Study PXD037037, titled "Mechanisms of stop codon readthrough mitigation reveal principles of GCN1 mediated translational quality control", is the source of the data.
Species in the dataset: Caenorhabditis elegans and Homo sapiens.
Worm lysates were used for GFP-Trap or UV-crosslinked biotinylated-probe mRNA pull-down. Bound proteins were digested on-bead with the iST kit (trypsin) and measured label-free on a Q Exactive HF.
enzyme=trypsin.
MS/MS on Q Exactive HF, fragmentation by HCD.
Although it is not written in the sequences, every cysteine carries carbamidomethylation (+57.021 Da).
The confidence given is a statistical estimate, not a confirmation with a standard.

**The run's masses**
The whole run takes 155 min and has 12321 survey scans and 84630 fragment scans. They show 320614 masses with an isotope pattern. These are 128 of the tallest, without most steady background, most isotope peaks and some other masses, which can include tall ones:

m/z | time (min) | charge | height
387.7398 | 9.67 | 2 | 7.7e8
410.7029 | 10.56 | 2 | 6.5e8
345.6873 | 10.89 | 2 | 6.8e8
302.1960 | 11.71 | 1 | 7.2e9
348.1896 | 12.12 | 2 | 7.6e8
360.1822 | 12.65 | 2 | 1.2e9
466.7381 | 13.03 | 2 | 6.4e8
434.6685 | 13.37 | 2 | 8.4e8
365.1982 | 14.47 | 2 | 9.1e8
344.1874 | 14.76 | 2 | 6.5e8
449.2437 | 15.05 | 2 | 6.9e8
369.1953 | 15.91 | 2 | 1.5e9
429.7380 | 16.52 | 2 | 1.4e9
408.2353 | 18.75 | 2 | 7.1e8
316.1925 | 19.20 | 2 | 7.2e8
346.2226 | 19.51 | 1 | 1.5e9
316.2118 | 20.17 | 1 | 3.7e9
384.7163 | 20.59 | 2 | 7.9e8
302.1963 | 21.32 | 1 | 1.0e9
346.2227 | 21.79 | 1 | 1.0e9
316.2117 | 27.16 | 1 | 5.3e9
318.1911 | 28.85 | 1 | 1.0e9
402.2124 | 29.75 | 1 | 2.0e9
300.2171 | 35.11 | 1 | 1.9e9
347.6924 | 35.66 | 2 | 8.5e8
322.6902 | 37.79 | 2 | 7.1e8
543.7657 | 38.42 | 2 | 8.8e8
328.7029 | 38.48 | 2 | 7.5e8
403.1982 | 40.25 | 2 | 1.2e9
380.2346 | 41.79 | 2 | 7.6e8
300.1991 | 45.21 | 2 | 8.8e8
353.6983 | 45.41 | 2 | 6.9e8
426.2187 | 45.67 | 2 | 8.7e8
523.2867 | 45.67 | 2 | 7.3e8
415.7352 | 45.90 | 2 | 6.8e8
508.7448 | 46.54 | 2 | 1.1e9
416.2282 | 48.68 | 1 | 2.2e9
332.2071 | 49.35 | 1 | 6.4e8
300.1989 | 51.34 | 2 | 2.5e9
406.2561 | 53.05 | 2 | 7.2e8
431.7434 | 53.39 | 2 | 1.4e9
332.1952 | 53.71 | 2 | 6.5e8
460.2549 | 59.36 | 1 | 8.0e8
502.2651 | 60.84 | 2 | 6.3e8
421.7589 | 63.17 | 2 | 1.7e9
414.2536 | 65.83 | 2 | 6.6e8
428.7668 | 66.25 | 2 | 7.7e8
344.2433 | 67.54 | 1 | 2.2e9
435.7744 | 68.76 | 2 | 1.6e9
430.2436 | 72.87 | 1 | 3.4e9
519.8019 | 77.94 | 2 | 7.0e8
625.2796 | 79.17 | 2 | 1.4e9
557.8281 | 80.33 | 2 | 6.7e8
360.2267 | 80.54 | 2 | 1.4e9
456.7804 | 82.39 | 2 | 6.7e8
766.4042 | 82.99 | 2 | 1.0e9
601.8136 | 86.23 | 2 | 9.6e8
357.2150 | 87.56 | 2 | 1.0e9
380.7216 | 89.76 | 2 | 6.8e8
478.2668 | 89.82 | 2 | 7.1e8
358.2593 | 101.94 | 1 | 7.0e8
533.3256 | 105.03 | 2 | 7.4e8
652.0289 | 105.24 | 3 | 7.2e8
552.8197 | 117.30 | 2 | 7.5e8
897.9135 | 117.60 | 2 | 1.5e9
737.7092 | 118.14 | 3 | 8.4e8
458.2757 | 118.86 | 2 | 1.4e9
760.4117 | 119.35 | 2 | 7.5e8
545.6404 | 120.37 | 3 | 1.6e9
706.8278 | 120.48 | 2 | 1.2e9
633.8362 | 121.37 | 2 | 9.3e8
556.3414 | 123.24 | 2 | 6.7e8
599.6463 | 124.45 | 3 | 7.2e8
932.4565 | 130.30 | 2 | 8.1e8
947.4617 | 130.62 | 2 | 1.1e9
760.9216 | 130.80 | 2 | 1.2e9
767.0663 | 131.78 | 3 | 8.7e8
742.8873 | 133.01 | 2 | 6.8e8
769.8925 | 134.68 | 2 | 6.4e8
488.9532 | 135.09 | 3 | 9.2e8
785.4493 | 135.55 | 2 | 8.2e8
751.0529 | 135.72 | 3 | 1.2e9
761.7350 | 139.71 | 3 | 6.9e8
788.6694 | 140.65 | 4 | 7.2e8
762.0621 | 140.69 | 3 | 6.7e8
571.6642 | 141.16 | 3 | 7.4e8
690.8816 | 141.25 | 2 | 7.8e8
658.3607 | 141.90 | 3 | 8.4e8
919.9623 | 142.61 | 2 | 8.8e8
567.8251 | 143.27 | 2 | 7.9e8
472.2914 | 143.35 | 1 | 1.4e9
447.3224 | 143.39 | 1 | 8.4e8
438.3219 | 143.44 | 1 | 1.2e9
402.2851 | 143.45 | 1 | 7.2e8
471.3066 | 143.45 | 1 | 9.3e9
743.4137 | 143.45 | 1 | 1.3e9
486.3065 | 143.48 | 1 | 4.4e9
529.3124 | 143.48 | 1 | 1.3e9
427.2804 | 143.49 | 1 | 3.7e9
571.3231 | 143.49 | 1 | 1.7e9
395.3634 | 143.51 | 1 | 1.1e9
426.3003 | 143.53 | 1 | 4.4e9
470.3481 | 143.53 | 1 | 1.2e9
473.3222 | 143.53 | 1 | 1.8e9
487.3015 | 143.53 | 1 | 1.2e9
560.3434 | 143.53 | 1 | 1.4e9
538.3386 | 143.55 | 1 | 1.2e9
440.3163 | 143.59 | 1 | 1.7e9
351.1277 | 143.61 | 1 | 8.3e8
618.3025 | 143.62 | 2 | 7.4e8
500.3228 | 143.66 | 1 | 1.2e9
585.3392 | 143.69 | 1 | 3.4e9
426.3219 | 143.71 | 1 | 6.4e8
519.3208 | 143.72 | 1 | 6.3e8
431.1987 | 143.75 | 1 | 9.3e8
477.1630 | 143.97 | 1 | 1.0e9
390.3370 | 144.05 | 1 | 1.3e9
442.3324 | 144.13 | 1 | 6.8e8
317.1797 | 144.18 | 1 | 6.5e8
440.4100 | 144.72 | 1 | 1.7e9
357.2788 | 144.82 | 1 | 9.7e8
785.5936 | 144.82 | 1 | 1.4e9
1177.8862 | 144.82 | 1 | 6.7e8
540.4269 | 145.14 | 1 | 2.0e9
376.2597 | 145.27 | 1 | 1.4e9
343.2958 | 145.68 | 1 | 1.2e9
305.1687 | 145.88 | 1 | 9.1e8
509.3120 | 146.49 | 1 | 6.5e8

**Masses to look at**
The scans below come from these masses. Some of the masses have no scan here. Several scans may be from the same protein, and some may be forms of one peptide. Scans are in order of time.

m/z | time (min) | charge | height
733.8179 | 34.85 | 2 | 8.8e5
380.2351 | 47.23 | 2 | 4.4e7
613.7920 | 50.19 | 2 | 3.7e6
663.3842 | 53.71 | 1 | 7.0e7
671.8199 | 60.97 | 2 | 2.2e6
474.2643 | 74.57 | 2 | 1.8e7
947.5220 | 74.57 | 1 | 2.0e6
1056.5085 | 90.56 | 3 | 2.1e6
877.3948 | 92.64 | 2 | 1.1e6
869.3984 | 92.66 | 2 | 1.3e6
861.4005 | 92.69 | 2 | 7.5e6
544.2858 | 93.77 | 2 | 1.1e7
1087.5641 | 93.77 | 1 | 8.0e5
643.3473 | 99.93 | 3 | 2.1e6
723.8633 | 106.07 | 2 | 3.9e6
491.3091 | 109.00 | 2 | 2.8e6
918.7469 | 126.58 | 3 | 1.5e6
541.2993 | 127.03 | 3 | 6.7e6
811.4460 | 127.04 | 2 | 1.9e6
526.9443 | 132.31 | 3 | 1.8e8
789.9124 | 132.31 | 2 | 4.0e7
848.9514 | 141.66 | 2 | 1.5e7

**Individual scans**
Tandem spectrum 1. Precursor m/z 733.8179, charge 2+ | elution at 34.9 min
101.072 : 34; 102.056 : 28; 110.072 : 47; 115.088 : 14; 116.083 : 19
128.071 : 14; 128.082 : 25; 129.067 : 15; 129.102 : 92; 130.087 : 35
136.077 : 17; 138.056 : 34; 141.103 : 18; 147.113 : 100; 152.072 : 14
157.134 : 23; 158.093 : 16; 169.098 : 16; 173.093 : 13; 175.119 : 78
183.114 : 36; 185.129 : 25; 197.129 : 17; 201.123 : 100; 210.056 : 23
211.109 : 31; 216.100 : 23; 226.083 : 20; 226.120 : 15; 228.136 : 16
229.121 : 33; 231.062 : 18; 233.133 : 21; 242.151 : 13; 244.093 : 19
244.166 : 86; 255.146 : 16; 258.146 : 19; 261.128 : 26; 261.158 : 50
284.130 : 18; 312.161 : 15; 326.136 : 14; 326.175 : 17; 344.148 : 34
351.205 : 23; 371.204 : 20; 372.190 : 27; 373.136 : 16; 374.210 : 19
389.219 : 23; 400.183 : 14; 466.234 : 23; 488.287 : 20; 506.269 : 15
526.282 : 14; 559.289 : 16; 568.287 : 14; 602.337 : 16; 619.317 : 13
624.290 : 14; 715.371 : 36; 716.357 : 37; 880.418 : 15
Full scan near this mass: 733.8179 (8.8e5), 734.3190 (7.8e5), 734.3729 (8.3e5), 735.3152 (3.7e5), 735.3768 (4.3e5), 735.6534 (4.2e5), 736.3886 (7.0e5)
Peak assignments:
| m/z | ion |
|---|---|
| 147.113 | y1 |
| 261.158 | y2 |
| 389.219 | y3 |
| 488.287 | y4 |
| 602.337 | y5 |
| 880.418 | y7 |
| 229.121 | b2 |
| 344.148 | b3 |
| 129.102 | y1-H2O |
| 130.087 | y1-NH3 |
| 372.190 | y3-NH3 |
| 211.109 | b2-H2O |
| 326.136 | b3-H2O |
| 102.056 | a1 |
| 201.123 | a2 |
| 101.072 | imm Q |
Rank 1: EVDDQM(+15.99)MNVQNK (moderate, 70%); or EVDDQMM(+15.99)NVQNK (very low, 25%)
Source protein: a variant or close relative of Tubulin beta-2 chain (tbb-2, P52275)

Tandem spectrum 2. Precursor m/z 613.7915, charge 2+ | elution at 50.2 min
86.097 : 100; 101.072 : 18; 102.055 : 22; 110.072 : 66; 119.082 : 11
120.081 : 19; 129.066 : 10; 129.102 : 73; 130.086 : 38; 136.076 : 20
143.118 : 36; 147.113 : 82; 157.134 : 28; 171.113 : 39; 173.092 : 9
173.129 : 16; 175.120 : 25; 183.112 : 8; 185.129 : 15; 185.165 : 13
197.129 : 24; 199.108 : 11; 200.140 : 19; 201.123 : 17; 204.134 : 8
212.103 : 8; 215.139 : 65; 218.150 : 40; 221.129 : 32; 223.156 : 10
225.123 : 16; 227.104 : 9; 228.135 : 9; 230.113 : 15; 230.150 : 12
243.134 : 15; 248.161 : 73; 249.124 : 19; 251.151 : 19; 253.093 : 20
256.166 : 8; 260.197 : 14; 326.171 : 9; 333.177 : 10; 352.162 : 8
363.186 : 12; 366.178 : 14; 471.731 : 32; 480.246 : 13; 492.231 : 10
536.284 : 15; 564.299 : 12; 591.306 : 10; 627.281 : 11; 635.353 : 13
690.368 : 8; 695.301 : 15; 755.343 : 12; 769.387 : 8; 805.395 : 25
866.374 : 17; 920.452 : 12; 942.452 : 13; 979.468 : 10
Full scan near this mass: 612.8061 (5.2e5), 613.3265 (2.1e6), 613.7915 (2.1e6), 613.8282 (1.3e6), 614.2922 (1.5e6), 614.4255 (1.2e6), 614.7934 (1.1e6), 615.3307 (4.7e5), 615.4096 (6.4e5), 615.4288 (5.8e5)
Peak assignments:
| m/z | ion |
|---|---|
| 147.113 | y1 |
| 218.150 | y2 |
| 333.177 | y3 |
| 480.246 | y4 |
| 627.281 | y5 |
| 755.343 | y6 |
| 243.134 | b2 |
| 129.102 | y1-H2O |
| 130.086 | y1-NH3 |
| 200.140 | y2-H2O |
| 201.123 | y2-NH3 |
| 866.374 | y7-NH3 |
| 920.452 | y8-CH4SO |
| 225.123 | b2-H2O |
| 326.171 | b3-H2O |
| 102.055 | a1 |
| 215.139 | a2 |
| 86.097 | imm L/I |
| 101.072 | imm Q |
| 120.081 | imm F |
Rank 1: ELTQQM(+15.99)FDAK (very high, 99%)
Source protein: Tubulin beta-2 chain (tbb-2, P52275) (or a close relative)

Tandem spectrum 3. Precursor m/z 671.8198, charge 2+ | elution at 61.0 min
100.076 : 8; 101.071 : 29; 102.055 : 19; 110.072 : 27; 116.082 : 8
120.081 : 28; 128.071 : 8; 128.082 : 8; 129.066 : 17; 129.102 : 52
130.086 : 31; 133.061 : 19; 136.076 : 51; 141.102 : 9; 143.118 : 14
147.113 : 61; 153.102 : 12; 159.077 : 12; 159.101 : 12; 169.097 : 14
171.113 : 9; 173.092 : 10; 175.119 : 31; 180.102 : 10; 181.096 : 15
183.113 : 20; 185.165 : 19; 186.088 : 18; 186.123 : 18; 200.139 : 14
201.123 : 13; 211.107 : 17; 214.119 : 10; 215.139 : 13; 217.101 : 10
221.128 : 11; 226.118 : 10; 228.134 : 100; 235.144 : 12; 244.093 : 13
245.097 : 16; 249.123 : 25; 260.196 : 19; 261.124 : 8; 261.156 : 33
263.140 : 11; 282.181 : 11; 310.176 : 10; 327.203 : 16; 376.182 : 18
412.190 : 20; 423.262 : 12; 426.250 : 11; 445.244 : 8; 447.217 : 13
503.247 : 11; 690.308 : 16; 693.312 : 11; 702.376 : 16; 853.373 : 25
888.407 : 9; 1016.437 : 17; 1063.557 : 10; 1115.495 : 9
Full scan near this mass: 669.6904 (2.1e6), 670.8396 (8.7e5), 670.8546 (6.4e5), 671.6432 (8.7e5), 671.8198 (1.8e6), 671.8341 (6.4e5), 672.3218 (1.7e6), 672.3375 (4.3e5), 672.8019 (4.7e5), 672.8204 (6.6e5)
Peak assignments:
| m/z | ion |
|---|---|
| 147.113 | y1 |
| 261.156 | y3 |
| 376.182 | y4 |
| 447.217 | y5 |
| 690.308 | y7 |
| 853.373 | y8 |
| 1016.437 | y9 |
| 1115.495 | y10 |
| 228.134 | b2 |
| 327.203 | b3 |
| 129.102 | y1-H2O |
| 130.086 | y1-NH3 |
| 186.123 | y2-H2O |
| 211.107 | b2-NH3 |
| 310.176 | b3-NH3 |
| 200.139 | a2 |
| 244.093 | int. AN(+0.98)G |
| 102.055 | imm E |
| 136.076 | imm Y |
Rank 1: INVYYNEAN(+0.98)GGK (very high, 99%)
Source protein: a variant or close relative of Tubulin beta-2 chain (tbb-2, P52275)

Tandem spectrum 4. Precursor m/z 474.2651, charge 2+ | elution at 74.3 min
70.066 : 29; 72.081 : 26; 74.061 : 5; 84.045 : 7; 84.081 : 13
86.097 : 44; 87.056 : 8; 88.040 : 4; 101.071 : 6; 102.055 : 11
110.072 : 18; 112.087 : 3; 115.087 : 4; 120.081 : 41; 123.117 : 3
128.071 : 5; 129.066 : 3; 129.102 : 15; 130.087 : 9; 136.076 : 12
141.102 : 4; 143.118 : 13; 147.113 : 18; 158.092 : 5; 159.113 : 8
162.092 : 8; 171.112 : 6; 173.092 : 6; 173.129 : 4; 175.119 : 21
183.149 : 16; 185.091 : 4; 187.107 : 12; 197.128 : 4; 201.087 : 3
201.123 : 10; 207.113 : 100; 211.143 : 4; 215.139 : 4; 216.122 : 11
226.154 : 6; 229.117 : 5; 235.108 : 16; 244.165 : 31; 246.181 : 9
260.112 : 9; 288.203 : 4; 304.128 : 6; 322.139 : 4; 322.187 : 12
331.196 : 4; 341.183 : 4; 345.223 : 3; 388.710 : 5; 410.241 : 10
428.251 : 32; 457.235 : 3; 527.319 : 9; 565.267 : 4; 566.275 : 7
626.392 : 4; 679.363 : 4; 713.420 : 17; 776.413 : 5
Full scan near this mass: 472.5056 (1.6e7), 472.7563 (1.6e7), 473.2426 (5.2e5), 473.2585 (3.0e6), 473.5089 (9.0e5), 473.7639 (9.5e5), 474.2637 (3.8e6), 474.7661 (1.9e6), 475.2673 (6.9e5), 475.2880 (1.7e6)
Peak assignments:
| m/z | ion |
|---|---|
| 147.113 | y1 |
| 244.165 | y2 |
| 331.196 | y3 |
| 428.251 | y4 |
| 527.319 | y5 |
| 626.392 | y6 |
| 713.420 | y7 |
| 235.108 | b2 |
| 322.139 | b3 |
| 129.102 | y1-H2O |
| 130.087 | y1-NH3 |
| 226.154 | y2-H2O |
| 410.241 | y4-H2O |
| 304.128 | b3-H2O |
| 207.113 | a2 |
| 159.113 | int. SV-CO |
| 185.091 | int. PS |
| 187.107 | int. SV |
| 197.128 | int. VP |
| 70.066 | imm P |
| 72.081 | imm V |
| 84.081 | imm K-NH3 |
| 120.081 | imm F |
Rank 1: SFSVVPSPK (very high, 99%)
Source protein: Tubulin beta-2 chain (tbb-2, P52275)

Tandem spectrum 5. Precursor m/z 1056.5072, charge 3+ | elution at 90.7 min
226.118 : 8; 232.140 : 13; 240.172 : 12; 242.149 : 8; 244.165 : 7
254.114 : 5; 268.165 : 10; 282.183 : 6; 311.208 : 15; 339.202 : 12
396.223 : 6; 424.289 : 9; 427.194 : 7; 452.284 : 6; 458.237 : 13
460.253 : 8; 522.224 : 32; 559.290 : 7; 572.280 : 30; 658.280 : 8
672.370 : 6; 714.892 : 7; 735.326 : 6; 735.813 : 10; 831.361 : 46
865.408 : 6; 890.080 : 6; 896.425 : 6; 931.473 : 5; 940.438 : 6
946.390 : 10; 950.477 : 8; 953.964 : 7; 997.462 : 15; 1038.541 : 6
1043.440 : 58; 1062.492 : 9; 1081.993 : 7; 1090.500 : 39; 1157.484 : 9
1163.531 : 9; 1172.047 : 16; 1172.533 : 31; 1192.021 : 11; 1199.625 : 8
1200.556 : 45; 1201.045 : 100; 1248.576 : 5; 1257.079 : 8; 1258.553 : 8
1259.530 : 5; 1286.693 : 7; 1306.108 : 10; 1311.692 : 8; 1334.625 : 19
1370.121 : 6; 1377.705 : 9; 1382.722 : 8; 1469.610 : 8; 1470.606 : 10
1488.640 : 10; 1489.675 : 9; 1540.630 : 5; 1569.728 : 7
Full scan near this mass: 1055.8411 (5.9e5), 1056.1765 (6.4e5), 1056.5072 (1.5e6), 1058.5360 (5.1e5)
Peak assignments: none made
Rank 1: no peptide assigned

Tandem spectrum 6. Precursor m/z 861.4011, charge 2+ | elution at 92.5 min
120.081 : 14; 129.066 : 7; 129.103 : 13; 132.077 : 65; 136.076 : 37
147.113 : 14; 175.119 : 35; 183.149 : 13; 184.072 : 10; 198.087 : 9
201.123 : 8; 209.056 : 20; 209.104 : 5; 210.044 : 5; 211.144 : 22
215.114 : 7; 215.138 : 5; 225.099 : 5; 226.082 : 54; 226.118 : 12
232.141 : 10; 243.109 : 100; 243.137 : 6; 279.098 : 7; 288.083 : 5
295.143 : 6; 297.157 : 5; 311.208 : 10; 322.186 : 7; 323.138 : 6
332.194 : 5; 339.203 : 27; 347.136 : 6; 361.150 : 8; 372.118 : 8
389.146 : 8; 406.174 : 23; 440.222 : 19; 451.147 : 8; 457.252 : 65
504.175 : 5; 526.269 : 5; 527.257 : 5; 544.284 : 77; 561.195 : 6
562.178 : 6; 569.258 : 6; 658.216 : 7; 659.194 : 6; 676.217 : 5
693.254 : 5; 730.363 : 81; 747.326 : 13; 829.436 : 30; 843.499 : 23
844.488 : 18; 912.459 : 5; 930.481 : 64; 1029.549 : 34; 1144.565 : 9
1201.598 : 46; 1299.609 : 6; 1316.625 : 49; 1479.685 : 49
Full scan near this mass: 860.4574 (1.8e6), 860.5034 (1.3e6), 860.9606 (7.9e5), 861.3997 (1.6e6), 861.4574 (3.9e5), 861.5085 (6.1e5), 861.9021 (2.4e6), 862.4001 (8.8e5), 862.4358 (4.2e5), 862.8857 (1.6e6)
Peak assignments:
| m/z | ion |
|---|---|
| 175.119 | y1 |
| 232.141 | y2 |
| 457.252 | y4 |
| 544.284 | y5 |
| 730.363 | y6 |
| 829.436 | y7 |
| 930.481 | y8 |
| 1029.549 | y9 |
| 1201.598 | y11 |
| 1316.625 | y12 |
| 1479.685 | y13 |
| 243.109 | b2 |
| 406.174 | b3 |
| 693.254 | b6 |
| 440.222 | y4-NH3 |
| 526.269 | y5-H2O |
| 527.257 | y5-NH3 |
| 1299.609 | y12-NH3 |
| 225.099 | b2-H2O |
| 226.082 | b2-NH3 |
| 389.146 | b3-NH3 |
| 504.175 | b4-NH3 |
| 561.195 | b5-NH3 |
| 676.217 | b6-NH3 |
| 215.114 | a2 |
| 201.123 | int. VT |
| 226.118 | int. PQ |
| 279.098 | int. YD |
| 288.083 | int. DGD |
| 451.147 | int. YDGD |
| 136.076 | imm Y |
Rank 1: NQYDGDVTVWSPQGR (very high, 99%)
Source protein: Proteasome subunit alpha type-1 (pas-6, O44156)

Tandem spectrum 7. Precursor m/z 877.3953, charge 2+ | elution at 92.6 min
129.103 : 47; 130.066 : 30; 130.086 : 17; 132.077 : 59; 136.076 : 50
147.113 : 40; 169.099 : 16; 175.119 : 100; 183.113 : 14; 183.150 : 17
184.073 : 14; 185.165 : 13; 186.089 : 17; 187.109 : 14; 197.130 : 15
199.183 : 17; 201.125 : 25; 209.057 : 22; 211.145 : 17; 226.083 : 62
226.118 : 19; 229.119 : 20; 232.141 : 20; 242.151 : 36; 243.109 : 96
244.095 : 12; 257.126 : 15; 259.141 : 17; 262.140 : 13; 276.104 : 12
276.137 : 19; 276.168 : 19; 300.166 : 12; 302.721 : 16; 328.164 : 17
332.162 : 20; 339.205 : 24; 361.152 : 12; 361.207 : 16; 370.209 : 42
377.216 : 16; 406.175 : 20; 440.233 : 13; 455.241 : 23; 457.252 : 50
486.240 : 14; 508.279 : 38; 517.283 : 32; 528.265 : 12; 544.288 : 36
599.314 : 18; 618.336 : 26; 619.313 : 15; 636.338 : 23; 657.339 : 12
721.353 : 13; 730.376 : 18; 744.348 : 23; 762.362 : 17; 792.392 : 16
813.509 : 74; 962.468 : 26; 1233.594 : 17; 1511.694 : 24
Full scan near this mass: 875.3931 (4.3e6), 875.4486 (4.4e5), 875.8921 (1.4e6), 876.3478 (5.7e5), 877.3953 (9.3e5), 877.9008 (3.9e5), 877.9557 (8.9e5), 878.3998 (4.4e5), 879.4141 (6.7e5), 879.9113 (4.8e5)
Against scan 6, this peptide measures about 31.99 Da heavier. Shared peaks include scan 6's b2, b3, y1, y2, y4 and y5. Moved by the same mass: scan 6's y6 to 762.362, y8 to 962.468, y11 to 1233.594, y13 to 1511.694.
Peak assignments:
| m/z | ion |
|---|---|
| 175.119 | y1 |
| 232.141 | y2 |
| 457.252 | y4 |
| 544.288 | y5 |
| 762.362 | y6 |
| 962.468 | y8 |
| 1233.594 | y11 |
| 1511.694 | y13 |
| 243.109 | b2 |
| 406.175 | b3 |
| 440.233 | y4-NH3 |
| 744.348 | y6-H2O |
| 226.083 | b2-NH3 |
| 136.076 | imm Y |
Rank 1: NQYDGDVTVW(+31.99)SPQGR (high, 90%)
Source protein: Proteasome subunit alpha type-1 (pas-6, O44156)

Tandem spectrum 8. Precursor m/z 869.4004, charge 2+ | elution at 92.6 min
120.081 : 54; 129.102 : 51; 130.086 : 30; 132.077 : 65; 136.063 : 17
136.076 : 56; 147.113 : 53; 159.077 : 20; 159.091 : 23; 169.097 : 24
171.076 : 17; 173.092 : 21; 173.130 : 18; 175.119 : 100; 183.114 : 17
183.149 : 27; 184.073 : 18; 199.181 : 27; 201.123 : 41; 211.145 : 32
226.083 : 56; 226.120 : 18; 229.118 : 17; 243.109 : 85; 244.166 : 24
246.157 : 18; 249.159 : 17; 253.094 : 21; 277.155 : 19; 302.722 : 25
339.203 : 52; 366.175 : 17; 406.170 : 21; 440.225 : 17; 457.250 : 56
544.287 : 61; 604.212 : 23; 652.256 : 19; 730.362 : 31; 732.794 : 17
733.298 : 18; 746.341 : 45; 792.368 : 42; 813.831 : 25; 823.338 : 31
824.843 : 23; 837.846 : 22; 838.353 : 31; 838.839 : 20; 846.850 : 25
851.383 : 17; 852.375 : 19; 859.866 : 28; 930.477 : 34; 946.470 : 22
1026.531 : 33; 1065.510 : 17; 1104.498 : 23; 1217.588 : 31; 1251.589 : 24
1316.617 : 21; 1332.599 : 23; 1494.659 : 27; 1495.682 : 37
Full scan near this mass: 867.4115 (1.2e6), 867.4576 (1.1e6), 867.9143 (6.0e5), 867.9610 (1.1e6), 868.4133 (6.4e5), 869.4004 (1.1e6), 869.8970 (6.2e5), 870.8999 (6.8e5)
Peak assignments: none made
Rank 1: unassigned

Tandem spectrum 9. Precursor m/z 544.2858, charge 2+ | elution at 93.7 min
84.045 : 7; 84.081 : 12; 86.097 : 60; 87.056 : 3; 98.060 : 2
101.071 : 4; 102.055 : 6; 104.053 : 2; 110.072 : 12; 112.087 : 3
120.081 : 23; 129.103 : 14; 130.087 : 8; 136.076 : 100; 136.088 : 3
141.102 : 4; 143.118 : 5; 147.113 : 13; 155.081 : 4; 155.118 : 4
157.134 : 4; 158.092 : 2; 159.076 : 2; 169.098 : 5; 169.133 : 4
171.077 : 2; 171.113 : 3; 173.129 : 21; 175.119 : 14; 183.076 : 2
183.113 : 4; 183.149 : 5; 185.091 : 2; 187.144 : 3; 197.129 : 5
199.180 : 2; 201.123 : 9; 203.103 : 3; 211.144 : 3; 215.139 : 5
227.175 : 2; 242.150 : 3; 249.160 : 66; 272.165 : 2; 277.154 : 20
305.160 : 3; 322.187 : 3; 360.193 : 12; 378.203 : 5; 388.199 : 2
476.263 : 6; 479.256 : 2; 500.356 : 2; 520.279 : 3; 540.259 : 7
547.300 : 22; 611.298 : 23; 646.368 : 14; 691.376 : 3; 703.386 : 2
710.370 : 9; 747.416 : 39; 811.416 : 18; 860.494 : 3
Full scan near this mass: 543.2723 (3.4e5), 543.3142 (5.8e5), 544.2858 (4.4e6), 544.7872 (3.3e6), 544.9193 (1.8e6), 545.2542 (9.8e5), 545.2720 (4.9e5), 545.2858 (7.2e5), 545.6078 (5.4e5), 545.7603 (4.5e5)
Peak assignments:
| m/z | ion |
|---|---|
| 175.119 | y1 |
| 322.187 | y2 |
| 540.259 | y4 |
| 611.298 | y5 |
| 710.370 | y6 |
| 811.416 | y7 |
| 277.154 | b2 |
| 378.203 | b3 |
| 158.092 | y1-NH3 |
| 305.160 | y2-NH3 |
| 476.263 | y4-CH4SO |
| 547.300 | y5-CH4SO |
| 646.368 | y6-CH4SO |
| 747.416 | y7-CH4SO |
| 860.494 | y8-CH4SO |
| 360.193 | b3-H2O |
| 249.160 | a2 |
| 143.118 | int. VA-CO |
| 171.113 | int. VA |
| 173.129 | int. TV-CO |
| 183.113 | int. TV-H2O |
| 187.144 | int. LT-CO |
| 197.129 | int. LT-H2O |
| 201.123 | int. TV |
| 215.139 | int. LT |
| 242.150 | int. VAA |
| 86.097 | imm L/I |
| 104.053 | imm M |
| 112.087 | imm R-NH3 |
| 120.081 | imm F |
| 136.076 | imm Y |
Rank 1: YLTVAAM(+15.99)FR (very high, 99%)
Source protein: Tubulin beta-2 chain (tbb-2, P52275) (or a close relative)

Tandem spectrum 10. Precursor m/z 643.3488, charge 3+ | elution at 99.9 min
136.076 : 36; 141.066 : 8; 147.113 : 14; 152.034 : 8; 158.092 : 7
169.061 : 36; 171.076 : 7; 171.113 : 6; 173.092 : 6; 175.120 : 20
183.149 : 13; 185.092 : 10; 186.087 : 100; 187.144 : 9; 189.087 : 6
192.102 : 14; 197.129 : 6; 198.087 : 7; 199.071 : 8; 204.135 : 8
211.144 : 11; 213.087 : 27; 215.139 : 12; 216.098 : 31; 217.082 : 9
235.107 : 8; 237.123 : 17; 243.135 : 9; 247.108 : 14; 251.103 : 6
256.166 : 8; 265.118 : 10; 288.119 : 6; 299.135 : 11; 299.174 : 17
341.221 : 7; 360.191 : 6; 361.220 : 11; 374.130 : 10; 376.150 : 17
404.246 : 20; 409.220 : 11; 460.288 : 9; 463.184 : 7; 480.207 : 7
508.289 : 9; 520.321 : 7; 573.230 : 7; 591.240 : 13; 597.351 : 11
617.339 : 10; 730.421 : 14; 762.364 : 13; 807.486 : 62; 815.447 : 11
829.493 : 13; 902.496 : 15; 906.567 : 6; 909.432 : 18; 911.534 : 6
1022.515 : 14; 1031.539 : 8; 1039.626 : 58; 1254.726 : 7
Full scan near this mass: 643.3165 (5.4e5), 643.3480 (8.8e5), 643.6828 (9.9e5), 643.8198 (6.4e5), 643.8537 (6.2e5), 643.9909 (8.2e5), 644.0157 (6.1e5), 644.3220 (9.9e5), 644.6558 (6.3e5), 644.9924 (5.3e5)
Peak assignments:
| m/z | ion |
|---|---|
| 147.113 | y1 |
| 617.339 | y5 |
| 730.421 | y6 |
| 829.493 | y7 |
| 1039.626 | y9 |
| 520.321 | y9^2+ |
| 1254.726 | y11 |
| 815.447 | y14^2+ |
| 186.087 | b2 |
| 299.174 | b3 |
| 169.061 | b2-NH3 |
| 158.092 | a2 |
| 376.150 | int. PDY |
| 463.184 | int. PDYS |
| 591.240 | int. PDYSQ |
| 136.076 | imm Y |
Rank 1: GQLPDYSQPIVLNAERK (very high, 99%)
Source protein: Developmentally-regulated GTP-binding protein 1 (CELE_T28D6.6, G5EGL2)

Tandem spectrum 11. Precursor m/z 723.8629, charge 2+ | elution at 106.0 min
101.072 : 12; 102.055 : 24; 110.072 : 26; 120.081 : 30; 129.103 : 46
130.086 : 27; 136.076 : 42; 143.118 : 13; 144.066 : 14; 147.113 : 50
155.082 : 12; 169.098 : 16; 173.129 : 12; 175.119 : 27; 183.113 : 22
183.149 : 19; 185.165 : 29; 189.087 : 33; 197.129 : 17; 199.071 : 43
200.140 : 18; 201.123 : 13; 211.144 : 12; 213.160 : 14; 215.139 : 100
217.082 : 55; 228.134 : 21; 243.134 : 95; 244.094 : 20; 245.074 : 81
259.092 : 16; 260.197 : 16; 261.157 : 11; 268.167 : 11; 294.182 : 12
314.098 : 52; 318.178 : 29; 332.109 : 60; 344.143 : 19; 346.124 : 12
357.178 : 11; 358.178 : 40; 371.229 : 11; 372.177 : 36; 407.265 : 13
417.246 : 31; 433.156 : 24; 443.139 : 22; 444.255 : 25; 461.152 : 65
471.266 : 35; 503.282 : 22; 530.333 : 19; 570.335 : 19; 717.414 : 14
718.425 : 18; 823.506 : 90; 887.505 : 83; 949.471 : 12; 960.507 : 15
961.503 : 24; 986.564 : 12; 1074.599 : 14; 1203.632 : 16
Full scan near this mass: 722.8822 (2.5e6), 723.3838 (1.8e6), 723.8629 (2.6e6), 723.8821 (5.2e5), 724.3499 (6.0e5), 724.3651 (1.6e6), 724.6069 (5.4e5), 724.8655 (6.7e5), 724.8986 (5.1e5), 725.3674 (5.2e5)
Peak assignments:
| m/z | ion |
|---|---|
| 147.113 | y1 |
| 261.157 | y2 |
| 318.178 | y3 |
| 417.246 | y4 |
| 530.333 | y5 |
| 887.505 | y8 |
| 444.255 | y8^2+ |
| 986.564 | y9 |
| 217.082 | b2 |
| 332.109 | b3 |
| 461.152 | b4 |
| 129.103 | y1-H2O |
| 130.086 | y1-NH3 |
| 823.506 | y8-CH4SO |
| 199.071 | b2-H2O |
| 314.098 | b3-H2O |
| 443.139 | b4-H2O |
| 189.087 | a2 |
| 433.156 | a4 |
| 344.143 | int. DEV |
| 346.124 | int. TDE |
| 358.178 | int. PM(+15.99)I |
| 471.266 | int. PM(+15.99)IL |
| 570.335 | int. PM(+15.99)ILV |
| 102.055 | imm E |
Rank 1: DTDEVPM(+15.99)ILVGNK (moderate, 80%); or DTEDVPM(+15.99)ILVGNK (very low, 10%); or DTDEVP(+15.99)MILVGNK (very low, 10%)
Source protein: Ras-related protein Rap-1 (rap-1, Q18246)

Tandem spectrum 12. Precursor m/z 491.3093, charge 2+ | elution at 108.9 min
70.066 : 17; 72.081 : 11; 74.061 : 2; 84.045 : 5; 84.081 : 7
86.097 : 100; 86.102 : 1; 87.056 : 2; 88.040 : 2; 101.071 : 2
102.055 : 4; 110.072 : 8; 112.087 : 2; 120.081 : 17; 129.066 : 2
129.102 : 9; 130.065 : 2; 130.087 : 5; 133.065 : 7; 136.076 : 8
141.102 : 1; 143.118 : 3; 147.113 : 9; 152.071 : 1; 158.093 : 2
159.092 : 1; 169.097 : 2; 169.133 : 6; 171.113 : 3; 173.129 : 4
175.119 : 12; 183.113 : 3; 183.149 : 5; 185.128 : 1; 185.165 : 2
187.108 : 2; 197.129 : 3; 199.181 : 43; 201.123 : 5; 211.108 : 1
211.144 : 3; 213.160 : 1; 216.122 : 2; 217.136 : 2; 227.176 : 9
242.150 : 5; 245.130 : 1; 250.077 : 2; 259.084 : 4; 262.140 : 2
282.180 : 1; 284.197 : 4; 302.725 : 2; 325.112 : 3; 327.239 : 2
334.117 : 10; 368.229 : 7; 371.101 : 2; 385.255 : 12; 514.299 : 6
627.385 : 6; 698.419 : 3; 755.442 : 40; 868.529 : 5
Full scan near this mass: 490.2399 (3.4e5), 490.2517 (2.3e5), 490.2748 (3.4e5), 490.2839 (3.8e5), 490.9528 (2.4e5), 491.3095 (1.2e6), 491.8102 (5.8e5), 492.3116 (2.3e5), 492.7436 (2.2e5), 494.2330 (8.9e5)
Peak assignments:
| m/z | ion |
|---|---|
| 175.119 | y1 |
| 385.255 | y3 |
| 514.299 | y4 |
| 627.385 | y5 |
| 698.419 | y6 |
| 755.442 | y7 |
| 868.529 | y8 |
| 227.176 | b2 |
| 284.197 | b3 |
| 158.093 | y1-NH3 |
| 368.229 | y3-NH3 |
| 199.181 | a2 |
| 101.071 | int. GA-CO |
| 129.066 | int. GA |
| 143.118 | int. LG-CO |
| 171.113 | int. LG |
| 183.149 | int. PL-CO |
| 185.128 | int. AL |
| 211.144 | int. PL |
| 242.150 | int. LGA |
| 70.066 | imm P |
| 84.045 | imm E-H2O |
| 86.097 | imm L/I |
| 102.055 | imm E |
| 112.087 | imm R-NH3 |
Rank 1: LLGALEPLR (very high, 99%)
Source protein: Mediator of RNA polymerase II transcription subunit 6 (mdt-6, Q9N337)

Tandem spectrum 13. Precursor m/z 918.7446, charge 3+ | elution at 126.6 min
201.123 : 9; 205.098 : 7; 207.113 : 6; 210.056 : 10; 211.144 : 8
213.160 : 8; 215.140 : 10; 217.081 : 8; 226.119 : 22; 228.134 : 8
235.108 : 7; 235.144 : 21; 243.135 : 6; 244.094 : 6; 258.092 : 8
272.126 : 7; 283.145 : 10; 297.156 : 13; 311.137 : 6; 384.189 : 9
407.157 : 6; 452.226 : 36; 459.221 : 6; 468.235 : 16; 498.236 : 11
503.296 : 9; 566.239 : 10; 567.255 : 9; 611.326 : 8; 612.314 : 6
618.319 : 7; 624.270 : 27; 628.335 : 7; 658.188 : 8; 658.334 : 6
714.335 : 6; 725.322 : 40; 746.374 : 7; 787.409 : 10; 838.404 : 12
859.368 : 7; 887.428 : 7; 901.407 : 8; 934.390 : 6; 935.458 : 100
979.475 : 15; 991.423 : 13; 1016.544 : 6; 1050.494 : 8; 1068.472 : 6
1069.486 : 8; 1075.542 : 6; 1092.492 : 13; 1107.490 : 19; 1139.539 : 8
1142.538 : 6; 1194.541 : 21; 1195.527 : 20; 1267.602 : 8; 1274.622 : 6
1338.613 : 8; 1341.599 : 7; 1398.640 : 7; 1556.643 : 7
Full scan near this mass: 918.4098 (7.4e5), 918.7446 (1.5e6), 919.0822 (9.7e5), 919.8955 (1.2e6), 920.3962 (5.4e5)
Peak assignments:
| m/z | ion |
|---|---|
| 452.226 | y4 |
| 567.255 | y5 |
| 624.270 | y6 |
| 725.322 | y7 |
| 838.404 | y8 |
| 935.458 | y9 |
| 468.235 | y9^2+ |
| 1050.494 | y10 |
| 1107.490 | y11 |
| 1194.541 | y12 |
| 1341.599 | y13 |
| 1398.640 | y14 |
| 459.221 | y9-H2O^2+ |
| 235.144 | a2 |
| 205.098 | int. GF |
| 207.113 | int. FS-CO |
| 211.144 | int. PL |
| 215.140 | int. LT |
| 217.081 | int. DT |
| 226.119 | int. PQ |
| 235.108 | int. FS |
| 297.156 | int. PQA |
| 384.189 | int. PQAS |
| 407.157 | int. SGFD |
Rank 1: YVPQASNSSGFDTGFSGDPLTGDGGYR picked at isotope +2 (moderate, 80%); or YVPQASN(+0.98)SSGFDTGFSGDPLTGDGGYR picked at isotope +1 (very low, 5%)
Source protein: Ubiquitin fusion degradation protein 3 homolog (ufd-3, G5EES6)

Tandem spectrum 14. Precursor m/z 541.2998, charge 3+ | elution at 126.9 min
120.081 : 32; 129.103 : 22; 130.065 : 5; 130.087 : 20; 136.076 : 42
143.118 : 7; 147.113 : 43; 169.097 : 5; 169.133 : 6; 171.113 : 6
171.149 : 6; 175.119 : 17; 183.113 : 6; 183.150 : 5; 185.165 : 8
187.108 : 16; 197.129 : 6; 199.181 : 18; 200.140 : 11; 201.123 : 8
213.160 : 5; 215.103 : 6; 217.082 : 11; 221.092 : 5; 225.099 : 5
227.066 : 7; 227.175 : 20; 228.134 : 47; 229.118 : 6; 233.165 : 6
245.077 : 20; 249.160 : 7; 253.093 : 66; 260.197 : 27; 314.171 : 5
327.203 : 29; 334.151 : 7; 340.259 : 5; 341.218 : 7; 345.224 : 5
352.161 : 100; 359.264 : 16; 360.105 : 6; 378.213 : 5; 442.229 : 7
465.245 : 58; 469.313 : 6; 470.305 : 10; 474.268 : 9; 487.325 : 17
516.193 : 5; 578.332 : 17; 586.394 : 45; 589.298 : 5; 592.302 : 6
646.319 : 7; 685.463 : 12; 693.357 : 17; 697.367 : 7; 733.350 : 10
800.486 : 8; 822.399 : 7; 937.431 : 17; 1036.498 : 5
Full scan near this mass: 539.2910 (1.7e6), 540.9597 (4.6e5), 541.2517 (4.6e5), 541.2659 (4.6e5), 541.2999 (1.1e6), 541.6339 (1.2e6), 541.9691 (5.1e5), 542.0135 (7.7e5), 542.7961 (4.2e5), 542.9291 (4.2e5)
Peak assignments:
| m/z | ion |
|---|---|
| 147.113 | y1 |
| 260.197 | y2 |
| 359.264 | y3 |
| 487.325 | y4 |
| 586.394 | y5 |
| 685.463 | y6 |
| 800.486 | y7 |
| 253.093 | b2 |
| 352.161 | b3 |
| 465.245 | b4 |
| 578.332 | b5 |
| 693.357 | b6 |
| 822.399 | b7 |
| 937.431 | b8 |
| 1036.498 | b9 |
| 129.103 | y1-H2O |
| 130.087 | y1-NH3 |
| 469.313 | y4-H2O |
| 334.151 | b3-H2O |
| 225.099 | a2 |
| 185.165 | int. VL-CO |
| 187.108 | int. DV-CO |
| 199.181 | int. LI-CO |
| 200.140 | int. VQ-CO |
| 201.123 | int. ID-CO |
| 213.160 | int. VL |
| 215.103 | int. DV |
| 217.082 | int. DE-CO |
| 227.066 | int. DE-H2O |
| 227.175 | int. LI |
| 228.134 | int. VQ |
| 229.118 | int. ID |
| 245.077 | int. DE |
| 314.171 | int. DVV |
| 327.203 | int. VVQ |
| 341.218 | int. QVI |
| 360.105 | int. DED |
| 442.229 | int. DVVQ |
Rank 1: DHVLIDEDVVQVIK (very high, 99%)
Source protein: Developmentally-regulated GTP-binding protein 1 (CELE_T28D6.6, G5EGL2)

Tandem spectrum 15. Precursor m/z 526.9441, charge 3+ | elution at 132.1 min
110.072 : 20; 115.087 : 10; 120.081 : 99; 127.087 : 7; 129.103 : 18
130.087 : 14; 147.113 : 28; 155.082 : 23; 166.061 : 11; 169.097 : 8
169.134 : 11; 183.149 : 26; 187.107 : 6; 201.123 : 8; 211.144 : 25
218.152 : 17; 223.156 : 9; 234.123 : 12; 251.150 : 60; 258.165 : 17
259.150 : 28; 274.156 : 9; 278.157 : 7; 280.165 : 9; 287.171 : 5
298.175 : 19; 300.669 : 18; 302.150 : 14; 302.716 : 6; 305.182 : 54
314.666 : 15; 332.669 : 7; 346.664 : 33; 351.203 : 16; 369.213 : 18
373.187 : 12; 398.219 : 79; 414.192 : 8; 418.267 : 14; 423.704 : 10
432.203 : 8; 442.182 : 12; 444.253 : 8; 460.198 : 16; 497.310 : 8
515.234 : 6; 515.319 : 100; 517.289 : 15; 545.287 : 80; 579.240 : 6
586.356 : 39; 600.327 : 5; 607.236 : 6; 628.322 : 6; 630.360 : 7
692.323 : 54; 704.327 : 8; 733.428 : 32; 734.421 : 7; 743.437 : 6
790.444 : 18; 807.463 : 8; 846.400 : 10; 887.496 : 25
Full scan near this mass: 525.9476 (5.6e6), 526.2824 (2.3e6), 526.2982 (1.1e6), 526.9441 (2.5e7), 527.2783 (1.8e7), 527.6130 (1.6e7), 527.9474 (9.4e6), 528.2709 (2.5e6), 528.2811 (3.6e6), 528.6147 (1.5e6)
Peak assignments:
| m/z | ion |
|---|---|
| 147.113 | y1 |
| 218.152 | y2 |
| 305.182 | y3 |
| 418.267 | y4 |
| 515.319 | y5 |
| 258.165 | y5^2+ |
| 586.356 | y6 |
| 733.428 | y7 |
| 790.444 | y8 |
| 887.496 | y9 |
| 444.253 | y9^2+ |
| 251.150 | b2 |
| 398.219 | b3 |
| 545.287 | b4 |
| 692.323 | b5 |
| 346.664 | b5^2+ |
| 846.400 | b7 |
| 423.704 | b7^2+ |
| 129.103 | y1-H2O |
| 130.087 | y1-NH3 |
| 201.123 | y2-NH3 |
| 287.171 | y3-H2O |
| 497.310 | y5-H2O |
| 628.322 | b5-CH4SO |
| 223.156 | a2 |
| 517.289 | a4 |
| 127.087 | int. PG-CO |
| 155.082 | int. PG |
| 169.097 | int. AP |
| 183.149 | int. PL-CO |
| 211.144 | int. PL |
| 280.165 | int. PLS-H2O |
| 298.175 | int. PLS |
| 302.150 | int. PGF |
| 369.213 | int. APLS |
| 373.187 | int. PGFA |
| 432.203 | int. HFF |
| 442.182 | int. FFM(+15.99) |
| 579.240 | int. HFFM(+15.99) |
| 110.072 | imm H |
| 120.081 | imm F |
Rank 1: LHFFM(+15.99)PGFAPLSAK (very high, 99%)
Source protein: Tubulin beta-2 chain (tbb-2, P52275)

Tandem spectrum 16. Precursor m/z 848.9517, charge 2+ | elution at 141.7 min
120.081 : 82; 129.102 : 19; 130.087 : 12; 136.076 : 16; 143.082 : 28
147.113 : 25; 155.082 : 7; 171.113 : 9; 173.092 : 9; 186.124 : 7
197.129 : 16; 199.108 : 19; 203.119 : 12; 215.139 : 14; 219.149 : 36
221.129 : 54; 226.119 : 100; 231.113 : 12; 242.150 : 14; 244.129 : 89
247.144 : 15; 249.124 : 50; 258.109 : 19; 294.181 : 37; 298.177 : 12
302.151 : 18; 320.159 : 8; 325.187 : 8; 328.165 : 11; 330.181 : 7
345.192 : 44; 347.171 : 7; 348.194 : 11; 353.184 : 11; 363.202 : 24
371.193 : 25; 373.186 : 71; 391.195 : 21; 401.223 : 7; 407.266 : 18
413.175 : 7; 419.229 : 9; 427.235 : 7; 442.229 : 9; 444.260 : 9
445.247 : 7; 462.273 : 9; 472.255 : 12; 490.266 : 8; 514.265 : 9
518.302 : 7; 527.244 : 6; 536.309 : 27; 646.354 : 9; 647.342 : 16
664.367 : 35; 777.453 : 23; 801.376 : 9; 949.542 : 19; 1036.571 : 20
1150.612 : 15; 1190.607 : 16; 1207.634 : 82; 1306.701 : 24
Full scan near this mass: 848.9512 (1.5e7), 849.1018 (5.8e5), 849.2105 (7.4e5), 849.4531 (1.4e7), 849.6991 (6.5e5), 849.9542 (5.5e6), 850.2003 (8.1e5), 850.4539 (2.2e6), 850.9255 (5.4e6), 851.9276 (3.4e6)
Peak assignments:
| m/z | ion |
|---|---|
| 147.113 | y1 |
| 294.181 | y2 |
| 407.266 | y3 |
| 536.309 | y4 |
| 664.367 | y5 |
| 777.453 | y6 |
| 949.542 | y8 |
| 1036.571 | y9 |
| 1150.612 | y10 |
| 1207.634 | y11 |
| 1306.701 | y12 |
| 143.082 | b2 |
| 244.129 | b3 |
| 391.195 | b4 |
| 490.266 | b5 |
| 129.102 | y1-H2O |
| 130.087 | y1-NH3 |
| 518.302 | y4-H2O |
| 646.354 | y5-H2O |
| 647.342 | y5-NH3 |
| 1190.607 | y11-NH3 |
| 226.119 | b3-H2O |
| 373.186 | b4-H2O |
| 472.255 | b5-H2O |
| 363.202 | a4 |
| 462.273 | a5 |
| 155.082 | int. AT-H2O |
| 173.092 | int. AT |
| 219.149 | int. FV-CO |
| 221.129 | int. TF-CO |
| 231.113 | int. TF-H2O |
| 242.150 | int. IQ |
| 247.144 | int. FV |
| 249.124 | int. TF |
| 258.109 | int. QE |
| 302.151 | int. ATF-H2O |
| 320.159 | int. ATF |
| 330.181 | int. TFV-H2O |
| 348.194 | int. TFV |
| 353.184 | int. IQE-H2O |
| 371.193 | int. IQE |
| 419.229 | int. ATFV |
| 442.229 | int. AIQE |
| 120.081 | imm F |
Rank 1: AATFVGNSTAIQELFK (very high, 99%)
Source protein: Tubulin beta-2 chain (tbb-2, P52275) (or a close relative)

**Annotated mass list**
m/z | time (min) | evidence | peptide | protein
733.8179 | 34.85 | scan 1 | EVDDQM(+15.99)MNVQNK (site uncertain) | a variant or close relative of tbb-2
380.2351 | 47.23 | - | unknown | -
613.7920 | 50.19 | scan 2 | ELTQQM(+15.99)FDAK | tbb-2 (or a close relative)
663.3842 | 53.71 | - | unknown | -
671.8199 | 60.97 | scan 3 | INVYYNEAN(+0.98)GGK | a variant or close relative of tbb-2
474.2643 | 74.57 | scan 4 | SFSVVPSPK | tbb-2
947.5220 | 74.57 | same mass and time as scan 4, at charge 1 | SFSVVPSPK | tbb-2
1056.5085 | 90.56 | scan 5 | unknown | -
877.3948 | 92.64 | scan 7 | NQYDGDVTVW(+31.99)SPQGR | pas-6
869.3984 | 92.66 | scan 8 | unknown | -
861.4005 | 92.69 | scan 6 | NQYDGDVTVWSPQGR | pas-6
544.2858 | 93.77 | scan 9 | YLTVAAM(+15.99)FR | tbb-2 (or a close relative)
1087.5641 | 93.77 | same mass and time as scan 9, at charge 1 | YLTVAAM(+15.99)FR | tbb-2 (or a close relative)
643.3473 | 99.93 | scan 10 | GQLPDYSQPIVLNAERK | Developmentally-regulated GTP-binding protein 1 (G5EGL2)
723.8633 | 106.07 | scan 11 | DTDEVPM(+15.99)ILVGNK (site uncertain) | rap-1
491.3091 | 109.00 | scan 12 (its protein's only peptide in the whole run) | LLGALEPLR | mdt-6 (rests on one peptide)
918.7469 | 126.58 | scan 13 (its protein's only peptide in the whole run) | YVPQASNSSGFDTGFSGDPLTGDGGYR picked at isotope +2 (uncertain) | ufd-3 (rests on one peptide)
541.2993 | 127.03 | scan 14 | DHVLIDEDVVQVIK | Developmentally-regulated GTP-binding protein 1 (G5EGL2)
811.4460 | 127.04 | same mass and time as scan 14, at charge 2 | DHVLIDEDVVQVIK | Developmentally-regulated GTP-binding protein 1 (G5EGL2)
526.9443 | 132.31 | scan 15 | LHFFM(+15.99)PGFAPLSAK | tbb-2
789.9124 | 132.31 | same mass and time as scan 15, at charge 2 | LHFFM(+15.99)PGFAPLSAK | tbb-2
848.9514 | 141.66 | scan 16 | AATFVGNSTAIQELFK | tbb-2 (or a close relative)

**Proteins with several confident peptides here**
- Scans 1, 2, 3, 4, 9, 15 and 16: 7 peptides of Tubulin beta-2 chain (tbb-2, P52275) or of its close relatives.
- Scans 10 and 14: 2 peptides of Developmentally-regulated GTP-binding protein 1 (CELE_T28D6.6, G5EGL2). These scans cover residues 298-314 and 351-364 of its 366 residues.